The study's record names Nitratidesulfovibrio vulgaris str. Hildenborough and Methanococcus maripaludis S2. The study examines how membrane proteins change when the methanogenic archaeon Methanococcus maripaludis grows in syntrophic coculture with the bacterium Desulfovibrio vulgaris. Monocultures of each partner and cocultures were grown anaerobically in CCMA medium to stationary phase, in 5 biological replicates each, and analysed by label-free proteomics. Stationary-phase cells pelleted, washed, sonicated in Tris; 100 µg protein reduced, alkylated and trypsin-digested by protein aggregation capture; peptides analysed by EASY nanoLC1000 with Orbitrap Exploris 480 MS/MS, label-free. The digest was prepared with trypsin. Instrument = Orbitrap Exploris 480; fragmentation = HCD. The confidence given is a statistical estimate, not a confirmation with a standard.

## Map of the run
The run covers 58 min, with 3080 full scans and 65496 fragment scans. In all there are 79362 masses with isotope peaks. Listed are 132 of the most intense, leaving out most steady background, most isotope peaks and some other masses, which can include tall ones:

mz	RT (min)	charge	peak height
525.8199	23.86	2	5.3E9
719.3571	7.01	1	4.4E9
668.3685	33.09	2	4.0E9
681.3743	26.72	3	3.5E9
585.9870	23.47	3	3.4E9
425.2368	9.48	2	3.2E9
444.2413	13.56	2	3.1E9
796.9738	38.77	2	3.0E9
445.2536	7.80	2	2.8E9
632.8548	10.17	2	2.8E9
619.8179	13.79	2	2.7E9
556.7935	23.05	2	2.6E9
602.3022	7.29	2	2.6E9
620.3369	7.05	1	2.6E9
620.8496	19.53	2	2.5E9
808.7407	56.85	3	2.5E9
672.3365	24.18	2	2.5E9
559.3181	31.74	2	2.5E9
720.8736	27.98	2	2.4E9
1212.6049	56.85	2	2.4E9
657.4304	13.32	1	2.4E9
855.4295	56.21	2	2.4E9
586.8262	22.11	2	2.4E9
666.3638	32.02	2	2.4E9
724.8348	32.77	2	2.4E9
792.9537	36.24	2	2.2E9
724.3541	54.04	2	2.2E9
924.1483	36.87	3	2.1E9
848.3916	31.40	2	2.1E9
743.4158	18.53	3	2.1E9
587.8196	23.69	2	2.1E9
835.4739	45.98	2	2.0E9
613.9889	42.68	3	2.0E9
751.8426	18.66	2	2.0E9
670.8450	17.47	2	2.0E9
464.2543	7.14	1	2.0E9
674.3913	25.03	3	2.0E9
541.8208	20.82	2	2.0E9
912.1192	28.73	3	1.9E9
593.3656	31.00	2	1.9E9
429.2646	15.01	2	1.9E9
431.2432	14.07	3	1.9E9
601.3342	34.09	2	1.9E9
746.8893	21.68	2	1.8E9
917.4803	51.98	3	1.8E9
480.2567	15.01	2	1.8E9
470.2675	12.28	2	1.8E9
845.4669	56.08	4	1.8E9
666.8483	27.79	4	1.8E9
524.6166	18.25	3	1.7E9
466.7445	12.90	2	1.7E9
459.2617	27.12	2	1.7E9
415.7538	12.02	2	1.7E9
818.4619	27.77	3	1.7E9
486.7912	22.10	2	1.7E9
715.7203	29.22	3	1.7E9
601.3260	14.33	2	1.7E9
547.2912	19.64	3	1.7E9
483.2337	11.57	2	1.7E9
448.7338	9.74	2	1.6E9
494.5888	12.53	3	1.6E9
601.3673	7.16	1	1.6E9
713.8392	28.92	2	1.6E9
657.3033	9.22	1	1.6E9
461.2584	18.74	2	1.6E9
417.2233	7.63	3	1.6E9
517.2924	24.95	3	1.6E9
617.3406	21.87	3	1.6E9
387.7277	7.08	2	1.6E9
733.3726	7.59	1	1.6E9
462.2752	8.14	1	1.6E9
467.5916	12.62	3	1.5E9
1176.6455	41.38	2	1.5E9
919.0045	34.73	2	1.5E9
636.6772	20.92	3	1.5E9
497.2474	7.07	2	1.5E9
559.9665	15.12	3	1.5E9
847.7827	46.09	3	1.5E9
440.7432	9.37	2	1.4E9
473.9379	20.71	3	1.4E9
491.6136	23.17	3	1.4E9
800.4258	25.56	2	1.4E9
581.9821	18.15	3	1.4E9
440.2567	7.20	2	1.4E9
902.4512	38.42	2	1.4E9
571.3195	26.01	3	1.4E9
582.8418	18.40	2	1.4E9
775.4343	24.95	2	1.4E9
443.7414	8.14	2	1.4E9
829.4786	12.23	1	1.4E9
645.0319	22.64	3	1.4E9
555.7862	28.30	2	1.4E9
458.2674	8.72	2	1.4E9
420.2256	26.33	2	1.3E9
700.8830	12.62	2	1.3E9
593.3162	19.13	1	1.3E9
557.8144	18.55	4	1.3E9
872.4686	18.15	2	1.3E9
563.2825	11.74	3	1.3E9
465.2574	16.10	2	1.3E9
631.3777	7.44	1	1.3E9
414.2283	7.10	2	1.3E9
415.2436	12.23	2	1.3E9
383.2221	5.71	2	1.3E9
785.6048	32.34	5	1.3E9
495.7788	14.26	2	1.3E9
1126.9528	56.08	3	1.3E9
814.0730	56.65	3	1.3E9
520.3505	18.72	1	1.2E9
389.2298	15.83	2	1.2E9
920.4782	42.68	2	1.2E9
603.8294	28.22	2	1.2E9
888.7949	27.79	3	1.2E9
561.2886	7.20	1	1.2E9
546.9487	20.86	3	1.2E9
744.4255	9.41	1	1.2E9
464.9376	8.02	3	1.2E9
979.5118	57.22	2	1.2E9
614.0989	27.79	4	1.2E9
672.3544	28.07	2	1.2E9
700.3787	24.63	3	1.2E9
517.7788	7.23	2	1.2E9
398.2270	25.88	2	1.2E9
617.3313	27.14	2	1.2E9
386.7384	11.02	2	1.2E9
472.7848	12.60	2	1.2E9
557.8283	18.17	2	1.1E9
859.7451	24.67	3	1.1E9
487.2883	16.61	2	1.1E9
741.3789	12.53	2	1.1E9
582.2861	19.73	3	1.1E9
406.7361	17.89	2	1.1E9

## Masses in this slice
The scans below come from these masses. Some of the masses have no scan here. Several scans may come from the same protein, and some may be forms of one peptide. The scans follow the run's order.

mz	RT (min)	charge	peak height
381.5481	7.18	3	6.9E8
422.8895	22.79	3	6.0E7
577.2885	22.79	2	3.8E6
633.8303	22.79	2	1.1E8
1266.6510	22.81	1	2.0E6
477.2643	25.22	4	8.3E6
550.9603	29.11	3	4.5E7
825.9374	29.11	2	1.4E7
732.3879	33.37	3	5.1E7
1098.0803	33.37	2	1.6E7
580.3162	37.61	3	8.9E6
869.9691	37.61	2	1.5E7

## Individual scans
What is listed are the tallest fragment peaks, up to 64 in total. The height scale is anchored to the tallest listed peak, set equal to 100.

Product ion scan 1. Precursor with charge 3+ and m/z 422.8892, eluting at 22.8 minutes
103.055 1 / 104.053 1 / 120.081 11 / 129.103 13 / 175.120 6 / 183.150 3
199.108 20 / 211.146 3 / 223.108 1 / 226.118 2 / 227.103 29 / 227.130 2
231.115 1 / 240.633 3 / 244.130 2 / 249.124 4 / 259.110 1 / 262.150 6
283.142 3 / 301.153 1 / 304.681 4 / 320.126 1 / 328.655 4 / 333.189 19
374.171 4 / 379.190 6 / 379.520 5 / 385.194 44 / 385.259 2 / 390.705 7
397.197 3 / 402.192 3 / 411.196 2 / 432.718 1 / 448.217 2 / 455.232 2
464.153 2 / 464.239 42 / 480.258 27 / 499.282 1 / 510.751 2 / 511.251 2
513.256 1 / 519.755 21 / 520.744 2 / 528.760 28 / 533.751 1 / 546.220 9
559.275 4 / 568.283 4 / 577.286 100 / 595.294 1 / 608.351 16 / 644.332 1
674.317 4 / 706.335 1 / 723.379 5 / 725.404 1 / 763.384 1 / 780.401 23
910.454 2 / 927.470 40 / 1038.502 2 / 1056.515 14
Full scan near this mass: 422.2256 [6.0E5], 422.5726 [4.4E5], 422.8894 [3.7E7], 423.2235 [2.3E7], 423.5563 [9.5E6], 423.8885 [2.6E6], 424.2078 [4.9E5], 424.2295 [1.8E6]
Top hit: IPEFGDKFASR - 99%
Peak annotations: 120.081 -> imm. F, 175.120 -> y1, 183.150 -> a2, 199.108 -> internal PE-CO, 211.146 -> b2, 227.103 -> internal PE, 240.633 -> y4++, 244.130 -> internal DK, 262.150 -> y2, 301.153 -> internal GDK, 304.681 -> y5++, 320.126 -> internal FGD, 333.189 -> y3, 374.171 -> internal PEF, 385.194 -> b7-H2O++, 390.705 -> y7++, 448.217 -> internal FGDK, 455.232 -> y8-H2O++, 464.239 -> y8++, 480.258 -> y4, 519.755 -> y9-H2O++, 528.760 -> y9++, 546.220 -> internal PEFGD, 568.283 -> y10-H2O++, 577.286 -> y10++, 608.351 -> y5, 674.317 -> internal PEFGDK, 723.379 -> y6, 780.401 -> y7, 927.470 -> y8, 1038.502 -> y9-H2O, 1056.515 -> y9

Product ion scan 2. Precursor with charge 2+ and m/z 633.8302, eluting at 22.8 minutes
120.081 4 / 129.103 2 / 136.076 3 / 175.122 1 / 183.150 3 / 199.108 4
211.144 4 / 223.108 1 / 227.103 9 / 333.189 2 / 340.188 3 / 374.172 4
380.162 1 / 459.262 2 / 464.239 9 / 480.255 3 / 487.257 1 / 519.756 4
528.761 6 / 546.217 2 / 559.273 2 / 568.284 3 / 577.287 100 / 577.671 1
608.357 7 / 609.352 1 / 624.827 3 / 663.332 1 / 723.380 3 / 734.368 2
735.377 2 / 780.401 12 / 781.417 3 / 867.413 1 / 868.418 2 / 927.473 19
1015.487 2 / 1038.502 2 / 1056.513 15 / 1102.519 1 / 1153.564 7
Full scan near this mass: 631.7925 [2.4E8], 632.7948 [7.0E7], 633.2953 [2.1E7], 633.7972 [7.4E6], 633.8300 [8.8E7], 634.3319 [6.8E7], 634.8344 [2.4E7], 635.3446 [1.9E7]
Same neutral mass as scan 1, in a different charge state and at about the same time. Recurring here: that scan's y5, y6, y7, y8, y8++, y9, y9++ and y10++.
Top hit: IPEFGDKFASR - 99%
Peak annotations: 120.081 -> imm. F, 175.122 -> y1, 183.150 -> a2, 199.108 -> internal PE-CO, 211.144 -> b2, 227.103 -> internal PE, 333.189 -> y3, 340.188 -> b3, 374.172 -> internal PEF, 459.262 -> a4, 464.239 -> y8++, 480.255 -> y4, 487.257 -> b4, 519.756 -> y9-H2O++, 528.761 -> y9++, 546.217 -> internal PEFGD, 568.284 -> y10-H2O++, 577.287 -> y10++, 608.357 -> y5, 624.827 -> parent-H2O++, 723.380 -> y6, 780.401 -> y7, 927.473 -> y8, 1038.502 -> y9-H2O, 1056.513 -> y9, 1153.564 -> y10

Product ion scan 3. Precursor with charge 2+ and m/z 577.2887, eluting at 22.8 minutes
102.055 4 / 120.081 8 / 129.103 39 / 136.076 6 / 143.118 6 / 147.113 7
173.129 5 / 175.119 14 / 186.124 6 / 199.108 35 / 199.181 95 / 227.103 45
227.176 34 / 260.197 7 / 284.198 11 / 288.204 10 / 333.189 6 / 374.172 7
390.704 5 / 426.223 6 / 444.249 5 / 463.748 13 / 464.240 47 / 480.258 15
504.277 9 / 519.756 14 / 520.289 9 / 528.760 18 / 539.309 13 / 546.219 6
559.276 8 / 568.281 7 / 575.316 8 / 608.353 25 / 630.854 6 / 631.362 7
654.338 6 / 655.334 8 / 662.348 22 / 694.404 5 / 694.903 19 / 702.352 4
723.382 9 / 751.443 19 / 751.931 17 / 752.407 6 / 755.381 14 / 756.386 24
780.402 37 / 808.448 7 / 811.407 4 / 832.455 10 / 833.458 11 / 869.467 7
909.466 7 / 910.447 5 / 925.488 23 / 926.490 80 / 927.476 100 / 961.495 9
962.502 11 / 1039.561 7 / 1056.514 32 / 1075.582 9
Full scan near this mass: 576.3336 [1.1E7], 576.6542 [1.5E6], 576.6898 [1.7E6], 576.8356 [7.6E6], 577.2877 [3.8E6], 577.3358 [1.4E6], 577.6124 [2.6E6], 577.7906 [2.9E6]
Relative to scan 1, this peptide measures about 113.08 Da lighter. The two peak together, so the shorter may have broken off the longer in the ion source. Recurring here: scan 1's y5, y6, y7, y7++, y8, y8++, y9 and y9++.
Top hit: PEFGDKFASR - 99%
Peak annotations: 102.055 -> imm. E, 120.081 -> imm. F, 175.119 -> y1, 199.108 -> a2, 227.103 -> b2, 333.189 -> y3, 374.172 -> b3, 390.704 -> y7++, 464.240 -> y8++, 480.258 -> y4, 519.756 -> y9-H2O++, 528.760 -> y9++, 546.219 -> b5, 568.281 -> parent-H2O++, 608.353 -> y5, 723.382 -> y6, 780.402 -> y7, 909.466 -> y8-H2O, 910.447 -> y8-NH3, 927.476 -> y8, 1056.514 -> y9

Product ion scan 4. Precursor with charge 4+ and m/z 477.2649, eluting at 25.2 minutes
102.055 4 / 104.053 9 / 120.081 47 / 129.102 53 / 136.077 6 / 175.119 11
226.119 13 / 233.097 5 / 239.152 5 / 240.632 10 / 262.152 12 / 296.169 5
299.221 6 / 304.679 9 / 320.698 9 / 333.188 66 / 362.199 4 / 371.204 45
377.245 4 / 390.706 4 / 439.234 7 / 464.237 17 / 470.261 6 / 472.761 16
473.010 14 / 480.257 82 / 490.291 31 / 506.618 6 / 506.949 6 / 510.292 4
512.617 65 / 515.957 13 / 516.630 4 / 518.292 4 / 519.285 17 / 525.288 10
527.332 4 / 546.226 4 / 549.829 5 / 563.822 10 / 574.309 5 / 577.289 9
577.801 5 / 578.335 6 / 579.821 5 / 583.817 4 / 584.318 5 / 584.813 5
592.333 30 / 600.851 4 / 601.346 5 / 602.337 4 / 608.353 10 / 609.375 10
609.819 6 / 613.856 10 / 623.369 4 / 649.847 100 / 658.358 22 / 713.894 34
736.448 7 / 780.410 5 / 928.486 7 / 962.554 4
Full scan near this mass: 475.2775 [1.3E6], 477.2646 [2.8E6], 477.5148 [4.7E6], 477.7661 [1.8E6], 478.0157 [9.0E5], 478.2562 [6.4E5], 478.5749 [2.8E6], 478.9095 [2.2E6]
Against scan 2, this peptide measures about 639.38 Da heavier. Shared peaks include scan 2's y1, y3, y4, y5, y7, y8++ and y10++.
Top hit: VRDLRIPEFGDKFASR - 99%
Peak annotations: 102.055 -> imm. E, 120.081 -> b2-NH3++, 175.119 -> y1, 239.152 -> b2-NH3, 240.632 -> y4++, 262.152 -> y2, 296.169 -> y5-NH3++, 304.679 -> y5++, 320.698 -> b5++, 333.188 -> y3, 371.204 -> b3, 377.245 -> b6++, 390.706 -> y7++, 464.237 -> y8++, 472.761 -> parent-H2O++++, 473.010 -> parent-NH3++++, 480.257 -> y4, 490.291 -> b8++, 512.617 -> y13+++, 525.288 -> b13+++, 563.822 -> b9++, 577.289 -> y10++, 583.817 -> b10-NH3++, 584.318 -> b10-NH3++ isotope, 592.333 -> b10++, 608.353 -> y5, 623.369 -> b5-NH3, 649.847 -> b11++, 713.894 -> b12++, 736.448 -> b6-NH3, 780.410 -> y7, 962.554 -> b8-NH3

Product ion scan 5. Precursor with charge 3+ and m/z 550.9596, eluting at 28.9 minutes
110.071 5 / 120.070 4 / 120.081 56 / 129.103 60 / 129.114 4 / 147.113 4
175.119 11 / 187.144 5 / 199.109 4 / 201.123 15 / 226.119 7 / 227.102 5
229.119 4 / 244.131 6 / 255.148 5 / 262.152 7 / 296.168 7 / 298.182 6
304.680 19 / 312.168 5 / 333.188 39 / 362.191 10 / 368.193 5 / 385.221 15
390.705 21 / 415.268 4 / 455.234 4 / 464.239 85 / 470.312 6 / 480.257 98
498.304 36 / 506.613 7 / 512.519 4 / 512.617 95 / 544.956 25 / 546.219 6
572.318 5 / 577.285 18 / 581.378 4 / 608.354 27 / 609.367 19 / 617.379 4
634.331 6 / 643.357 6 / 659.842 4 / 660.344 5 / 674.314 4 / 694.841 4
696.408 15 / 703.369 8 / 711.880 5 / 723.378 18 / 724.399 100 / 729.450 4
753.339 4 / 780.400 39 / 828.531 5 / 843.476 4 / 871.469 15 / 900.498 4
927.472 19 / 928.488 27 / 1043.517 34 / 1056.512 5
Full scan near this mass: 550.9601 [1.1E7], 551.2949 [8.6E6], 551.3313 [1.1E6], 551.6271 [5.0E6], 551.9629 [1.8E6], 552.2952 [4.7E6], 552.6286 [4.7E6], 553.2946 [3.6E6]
Relative to scan 4, the neutral mass is about 255.17 Da lighter. Recurring here: that scan's y4, y5, y5++, y7, y7++, y8++, y10++ and y13+++.
Top hit: DLRIPEFGDKFASR - 99%
Peak annotations: 120.081 -> imm. F, 129.114 -> imm. R, 175.119 -> y1, 199.109 -> internal PE-CO, 201.123 -> a2, 227.102 -> internal PE, 229.119 -> b2, 244.131 -> internal DK, 262.152 -> y2, 296.168 -> y5-NH3++, 298.182 -> b5++, 304.680 -> y5++, 333.188 -> y3, 362.191 -> y6++, 368.193 -> b3-NH3, 385.221 -> b3, 390.705 -> y7++, 455.234 -> y8-H2O++, 464.239 -> y8++, 470.312 -> a4, 480.257 -> y4, 498.304 -> b4, 512.617 -> y13+++, 544.956 -> parent-H2O+++, 546.219 -> internal PEFGD, 577.285 -> y10++, 608.354 -> y5, 659.842 -> b11++, 660.344 -> b11++ isotope, 674.314 -> internal PEFGDK, 696.408 -> a6, 703.369 -> y12-NH3++, 711.880 -> y12++, 723.378 -> y6, 724.399 -> b6, 780.400 -> y7, 843.476 -> a7, 871.469 -> b7, 900.498 -> a8, 927.472 -> y8, 928.488 -> b8, 1043.517 -> b9, 1056.512 -> y9

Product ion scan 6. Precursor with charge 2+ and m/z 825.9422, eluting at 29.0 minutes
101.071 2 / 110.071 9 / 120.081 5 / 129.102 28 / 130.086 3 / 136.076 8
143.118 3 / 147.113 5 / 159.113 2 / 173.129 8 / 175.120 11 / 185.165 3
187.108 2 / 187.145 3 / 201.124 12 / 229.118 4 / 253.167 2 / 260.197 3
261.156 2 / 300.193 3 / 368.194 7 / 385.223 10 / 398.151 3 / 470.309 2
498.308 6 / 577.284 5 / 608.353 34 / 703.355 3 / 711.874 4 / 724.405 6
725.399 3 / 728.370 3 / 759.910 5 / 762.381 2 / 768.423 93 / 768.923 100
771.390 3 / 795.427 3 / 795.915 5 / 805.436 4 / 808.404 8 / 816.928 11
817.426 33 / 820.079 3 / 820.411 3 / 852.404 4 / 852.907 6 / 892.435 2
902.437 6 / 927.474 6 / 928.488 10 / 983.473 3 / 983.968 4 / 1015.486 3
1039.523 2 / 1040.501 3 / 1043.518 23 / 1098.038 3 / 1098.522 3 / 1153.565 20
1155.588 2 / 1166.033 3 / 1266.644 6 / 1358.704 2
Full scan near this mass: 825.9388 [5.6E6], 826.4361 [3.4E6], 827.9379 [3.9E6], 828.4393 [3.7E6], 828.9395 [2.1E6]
Same neutral mass as scan 5, in a different charge state and at about the same time. Shared peaks include that scan's b6, b8, b9, y1, y5, y8, y10++ and y12++.
Top hit: DLRIPEFGDKFASR - 90%
Peak annotations: 120.081 -> imm. F, 175.120 -> y1, 201.124 -> a2, 229.118 -> b2, 368.194 -> b3-NH3, 385.223 -> b3, 470.309 -> a4, 498.308 -> b4, 577.284 -> y10++, 608.353 -> y5, 703.355 -> y12-NH3++, 711.874 -> y12++, 724.405 -> b6, 759.910 -> y13-NH3++, 762.381 -> y7-H2O, 768.423 -> y13++, 768.923 -> y13++ isotope, 816.928 -> parent-H2O++, 817.426 -> parent-NH3++, 927.474 -> y8, 928.488 -> b8, 1043.518 -> b9, 1153.565 -> y10, 1266.644 -> y11

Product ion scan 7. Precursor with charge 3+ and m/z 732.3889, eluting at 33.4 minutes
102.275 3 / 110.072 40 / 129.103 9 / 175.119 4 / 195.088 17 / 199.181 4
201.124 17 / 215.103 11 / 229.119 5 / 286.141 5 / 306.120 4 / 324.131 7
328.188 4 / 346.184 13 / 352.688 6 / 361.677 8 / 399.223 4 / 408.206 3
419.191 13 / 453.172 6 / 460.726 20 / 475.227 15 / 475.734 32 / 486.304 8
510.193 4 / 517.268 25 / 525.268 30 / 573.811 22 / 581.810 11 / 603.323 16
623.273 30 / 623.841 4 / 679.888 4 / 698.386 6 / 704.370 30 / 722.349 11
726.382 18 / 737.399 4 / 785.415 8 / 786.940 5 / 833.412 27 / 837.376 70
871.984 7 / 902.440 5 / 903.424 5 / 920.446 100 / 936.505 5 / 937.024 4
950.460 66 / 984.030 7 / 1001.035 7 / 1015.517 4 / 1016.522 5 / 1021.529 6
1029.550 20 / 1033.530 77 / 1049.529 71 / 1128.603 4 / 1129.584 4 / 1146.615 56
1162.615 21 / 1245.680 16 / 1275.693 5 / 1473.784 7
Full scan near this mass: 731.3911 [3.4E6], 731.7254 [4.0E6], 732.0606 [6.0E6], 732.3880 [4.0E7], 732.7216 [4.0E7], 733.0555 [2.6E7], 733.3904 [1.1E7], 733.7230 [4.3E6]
Top hit: HGEEGIVDLVILSETKEGNR - 99%
Peak annotations: 110.072 -> imm. H, 175.119 -> y1, 195.088 -> b2, 201.124 -> internal LS, 215.103 -> internal VD, 306.120 -> b3-H2O, 324.131 -> b3, 328.188 -> internal IVD, 346.184 -> y3, 352.688 -> y6++, 361.677 -> b7++, 408.206 -> y7-H2O++, 419.191 -> b8++, 453.172 -> b4, 460.726 -> y8++, 475.227 -> y4, 475.734 -> b9++, 510.193 -> b5, 517.268 -> y9++, 525.268 -> b10++, 573.811 -> y10++, 581.810 -> b11++, 603.323 -> y5, 679.888 -> y12++, 704.370 -> y6, 722.349 -> b7, 726.382 -> parent-H2O+++, 737.399 -> y13++, 786.940 -> y14++, 833.412 -> y7, 837.376 -> b8, 871.984 -> y16++, 902.440 -> y8-H2O, 903.424 -> y8-NH3, 920.446 -> y8, 936.505 -> y17++, 950.460 -> b9, 1001.035 -> y18++, 1015.517 -> y9-H2O, 1021.529 -> a10, 1029.550 -> y19++, 1033.530 -> y9, 1049.529 -> b10, 1128.603 -> y10-H2O, 1129.584 -> y10-NH3, 1146.615 -> y10, 1162.615 -> b11, 1245.680 -> y11, 1275.693 -> b12, 1473.784 -> y13
Looks chimeric with: DIGLIIHMSAGTSISPDPNKK/3 at m/z 732.06, with 229.119 -> b2, 286.141 -> b3, 399.223 -> b4, 486.304 -> y4, 698.386 -> y6, 785.415 -> y7

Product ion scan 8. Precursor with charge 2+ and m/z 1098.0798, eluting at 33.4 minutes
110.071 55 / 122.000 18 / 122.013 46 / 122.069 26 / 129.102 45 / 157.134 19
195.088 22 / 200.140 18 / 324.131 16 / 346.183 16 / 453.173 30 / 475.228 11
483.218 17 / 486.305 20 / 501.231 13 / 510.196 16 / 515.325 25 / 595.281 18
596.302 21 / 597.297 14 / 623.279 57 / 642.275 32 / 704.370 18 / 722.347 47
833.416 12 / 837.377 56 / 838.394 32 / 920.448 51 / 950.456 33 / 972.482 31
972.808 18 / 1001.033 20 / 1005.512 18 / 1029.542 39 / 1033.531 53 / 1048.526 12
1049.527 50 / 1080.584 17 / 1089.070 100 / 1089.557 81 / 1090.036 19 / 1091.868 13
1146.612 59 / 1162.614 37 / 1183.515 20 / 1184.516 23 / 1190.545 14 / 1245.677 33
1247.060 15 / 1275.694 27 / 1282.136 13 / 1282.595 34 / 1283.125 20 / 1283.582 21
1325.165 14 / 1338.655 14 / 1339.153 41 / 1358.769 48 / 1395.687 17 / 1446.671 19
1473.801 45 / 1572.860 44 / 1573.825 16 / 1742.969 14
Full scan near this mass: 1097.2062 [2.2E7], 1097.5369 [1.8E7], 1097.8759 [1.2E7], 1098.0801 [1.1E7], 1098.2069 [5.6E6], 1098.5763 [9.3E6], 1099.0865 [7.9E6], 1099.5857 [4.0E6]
The same neutral mass as scan 7, at another charge and at about the same time. Recurring here: that scan's y7, y8, y9, y10, y11, y13, y18++ and y19++.
Top hit: HGEEGIVDLVILSETKEGNR - 99%
Peak annotations: 110.071 -> imm. H, 195.088 -> b2, 324.131 -> b3, 346.183 -> y3, 453.173 -> b4, 475.228 -> y4, 510.196 -> b5, 595.281 -> a6, 623.279 -> b6, 704.370 -> y6, 722.347 -> b7, 833.416 -> y7, 837.377 -> b8, 920.448 -> y8, 950.456 -> b9, 1001.033 -> y18++, 1029.542 -> y19++, 1033.531 -> y9, 1049.527 -> b10, 1089.070 -> parent-H2O++, 1089.557 -> parent-NH3++, 1146.612 -> y10, 1162.614 -> b11, 1245.677 -> y11, 1275.694 -> b12, 1358.769 -> y12, 1473.801 -> y13, 1572.860 -> y14, 1742.969 -> y16

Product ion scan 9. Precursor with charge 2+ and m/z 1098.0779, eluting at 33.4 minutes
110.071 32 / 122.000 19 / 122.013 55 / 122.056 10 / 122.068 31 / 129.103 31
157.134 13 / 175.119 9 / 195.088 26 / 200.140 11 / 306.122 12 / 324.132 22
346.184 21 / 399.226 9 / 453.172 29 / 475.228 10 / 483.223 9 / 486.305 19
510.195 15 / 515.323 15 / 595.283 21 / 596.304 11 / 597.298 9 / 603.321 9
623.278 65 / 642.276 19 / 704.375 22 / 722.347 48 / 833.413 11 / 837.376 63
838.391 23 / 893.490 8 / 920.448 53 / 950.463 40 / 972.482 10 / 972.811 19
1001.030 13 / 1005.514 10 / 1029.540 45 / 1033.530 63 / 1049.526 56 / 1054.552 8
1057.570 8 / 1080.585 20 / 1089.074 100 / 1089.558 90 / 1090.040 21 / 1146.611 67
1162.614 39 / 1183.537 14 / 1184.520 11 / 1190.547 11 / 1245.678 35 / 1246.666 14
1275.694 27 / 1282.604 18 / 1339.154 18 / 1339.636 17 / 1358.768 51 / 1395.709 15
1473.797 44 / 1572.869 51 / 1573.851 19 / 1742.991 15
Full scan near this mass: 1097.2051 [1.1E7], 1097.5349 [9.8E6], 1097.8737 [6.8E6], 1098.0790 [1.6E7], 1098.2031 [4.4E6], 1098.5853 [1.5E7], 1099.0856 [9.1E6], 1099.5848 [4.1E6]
The same neutral mass as scan 7, at another charge and at about the same time. Shared peaks include scan 7's y7, y8, y9, y10, y11, y13, y18++ and y19++.
Top hit: HGEEGIVDLVILSETKEGNR - 99%
Peak annotations: 110.071 -> imm. H, 175.119 -> y1, 195.088 -> b2, 306.122 -> b3-H2O, 324.132 -> b3, 346.184 -> y3, 399.226 -> internal EGIV, 453.172 -> b4, 475.228 -> y4, 510.195 -> b5, 595.283 -> a6, 603.321 -> y5, 623.278 -> b6, 704.375 -> y6, 722.347 -> b7, 833.413 -> y7, 837.376 -> b8, 920.448 -> y8, 950.463 -> b9, 1001.030 -> y18++, 1029.540 -> y19++, 1033.530 -> y9, 1049.526 -> b10, 1089.074 -> parent-H2O++, 1089.558 -> parent-NH3++, 1146.611 -> y10, 1162.614 -> b11, 1245.678 -> y11, 1275.694 -> b12, 1358.768 -> y12, 1473.797 -> y13, 1572.869 -> y14, 1742.991 -> y16

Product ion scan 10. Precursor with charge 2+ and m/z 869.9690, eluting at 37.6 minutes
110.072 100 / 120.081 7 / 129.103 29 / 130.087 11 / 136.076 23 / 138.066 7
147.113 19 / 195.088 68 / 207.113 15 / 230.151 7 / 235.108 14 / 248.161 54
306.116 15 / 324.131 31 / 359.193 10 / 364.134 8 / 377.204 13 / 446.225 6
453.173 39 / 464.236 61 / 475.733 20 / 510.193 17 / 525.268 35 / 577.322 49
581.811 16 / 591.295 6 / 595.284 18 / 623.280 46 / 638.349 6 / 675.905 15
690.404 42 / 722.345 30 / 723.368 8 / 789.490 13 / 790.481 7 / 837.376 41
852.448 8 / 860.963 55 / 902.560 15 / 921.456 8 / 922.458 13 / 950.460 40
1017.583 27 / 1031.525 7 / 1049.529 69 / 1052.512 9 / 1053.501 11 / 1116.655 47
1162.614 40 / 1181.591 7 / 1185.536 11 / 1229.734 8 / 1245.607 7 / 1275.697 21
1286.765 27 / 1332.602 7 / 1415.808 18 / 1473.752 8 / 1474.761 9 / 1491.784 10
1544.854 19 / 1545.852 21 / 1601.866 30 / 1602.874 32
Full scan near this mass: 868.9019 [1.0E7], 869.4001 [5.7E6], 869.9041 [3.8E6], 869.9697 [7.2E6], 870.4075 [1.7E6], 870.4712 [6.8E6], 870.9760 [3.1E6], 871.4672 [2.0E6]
Relative to scan 9, this peptide measures about 456.22 Da lighter. Shared peaks include that scan's b5, b6, b7, b8, b9, b10, b11 and b12. Moved by the same mass: that scan's y6 to 248.161 (y2 here), y7 to 377.204 (y3 here), y8 to 464.236 (y4 here), y9 to 577.322 (y5 here), y10 to 690.404 (y6 here).
Top hit: HGEEGIVDLVILSETK - 99%
Peak annotations: 110.072 -> imm. H, 129.103 -> y1-H2O, 130.087 -> y1-NH3, 147.113 -> y1, 195.088 -> b2, 230.151 -> y2-H2O, 248.161 -> y2, 324.131 -> b3, 359.193 -> y3-H2O, 377.204 -> y3, 446.225 -> y4-H2O, 453.173 -> b4, 464.236 -> y4, 475.733 -> b9++, 510.193 -> b5, 525.268 -> b10++, 577.322 -> y5, 581.811 -> b11++, 595.284 -> a6, 623.280 -> b6, 638.349 -> b12++, 690.404 -> y6, 722.345 -> b7, 837.376 -> b8, 860.963 -> parent-H2O++, 902.560 -> y8, 950.460 -> b9, 1017.583 -> y9, 1031.525 -> b10-H2O, 1049.529 -> b10, 1116.655 -> y10, 1162.614 -> b11, 1229.734 -> y11, 1275.697 -> b12, 1286.765 -> y12, 1415.808 -> y13, 1473.752 -> b14-H2O, 1474.761 -> b14-H2O isotope, 1491.784 -> b14, 1544.854 -> y14, 1545.852 -> y14 isotope, 1601.866 -> y15, 1602.874 -> y15 isotope

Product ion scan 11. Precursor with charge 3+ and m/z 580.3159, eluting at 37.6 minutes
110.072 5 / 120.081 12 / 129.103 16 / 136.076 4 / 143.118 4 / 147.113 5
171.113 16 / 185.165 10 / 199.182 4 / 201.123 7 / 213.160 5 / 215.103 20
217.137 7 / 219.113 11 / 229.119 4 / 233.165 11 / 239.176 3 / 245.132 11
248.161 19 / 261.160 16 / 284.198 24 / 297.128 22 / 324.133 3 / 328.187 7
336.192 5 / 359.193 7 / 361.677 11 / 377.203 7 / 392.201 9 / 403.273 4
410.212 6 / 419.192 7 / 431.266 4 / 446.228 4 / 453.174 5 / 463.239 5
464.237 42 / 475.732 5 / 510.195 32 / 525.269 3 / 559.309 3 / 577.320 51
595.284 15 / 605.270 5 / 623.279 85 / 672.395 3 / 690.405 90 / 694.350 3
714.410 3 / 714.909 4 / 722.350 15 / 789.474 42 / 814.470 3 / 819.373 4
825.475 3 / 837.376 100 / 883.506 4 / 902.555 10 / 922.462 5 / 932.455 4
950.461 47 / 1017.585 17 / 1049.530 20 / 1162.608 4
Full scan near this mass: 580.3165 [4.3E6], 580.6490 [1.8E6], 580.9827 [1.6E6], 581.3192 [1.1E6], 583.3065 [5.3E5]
The same neutral mass as scan 10, at another charge and at about the same time. Recurring here: scan 10's y1, y2, y3, y4, y5, y6, y8 and y9.
Top hit: HGEEGIVDLVILSETK - 99%
Peak annotations: 110.072 -> imm. H, 129.103 -> y1-H2O, 143.118 -> internal GI-CO, 147.113 -> y1, 171.113 -> internal GI, 185.165 -> internal IV-CO, 201.123 -> internal LS, 213.160 -> internal IV, 215.103 -> internal VD, 229.119 -> internal DL, 248.161 -> y2, 324.133 -> b3, 328.187 -> internal IVD, 359.193 -> y3-H2O, 361.677 -> b7++, 377.203 -> y3, 419.192 -> b8++, 446.228 -> y4-H2O, 453.174 -> b4, 464.237 -> y4, 475.732 -> b9++, 510.195 -> b5, 525.269 -> b10++, 559.309 -> y5-H2O, 577.320 -> y5, 595.284 -> a6, 605.270 -> b6-H2O, 623.279 -> b6, 672.395 -> y6-H2O, 690.405 -> y6, 694.350 -> a7, 722.350 -> b7, 789.474 -> y7, 819.373 -> b8-H2O, 837.376 -> b8, 902.555 -> y8, 922.462 -> a9, 932.455 -> b9-H2O, 950.461 -> b9, 1017.585 -> y9, 1049.530 -> b10, 1162.608 -> b11

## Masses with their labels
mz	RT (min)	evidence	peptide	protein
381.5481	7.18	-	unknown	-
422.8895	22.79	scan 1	IPEFGDKFASR	rpoB1
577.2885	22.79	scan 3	PEFGDKFASR	rpoB1
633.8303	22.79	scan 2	IPEFGDKFASR	rpoB1
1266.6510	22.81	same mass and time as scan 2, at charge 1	IPEFGDKFASR	rpoB1
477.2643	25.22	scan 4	VRDLRIPEFGDKFASR	rpoB1
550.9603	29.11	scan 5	DLRIPEFGDKFASR	rpoB1
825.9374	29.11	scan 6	DLRIPEFGDKFASR	rpoB1
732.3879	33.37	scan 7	HGEEGIVDLVILSETKEGNR	rpoB1
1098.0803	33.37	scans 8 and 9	HGEEGIVDLVILSETKEGNR	rpoB1
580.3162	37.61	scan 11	HGEEGIVDLVILSETK	rpoB1
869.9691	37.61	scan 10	HGEEGIVDLVILSETK	rpoB1

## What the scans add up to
- Scans 1, 2, 3, 4, 5, 6, 7, 8, 9, 10 and 11: 6 peptides of DNA-directed RNA polymerase subunit beta (rpoB1, Q6LXI9). These scans cover residues 327-346 and 352-367 of its 611 residues.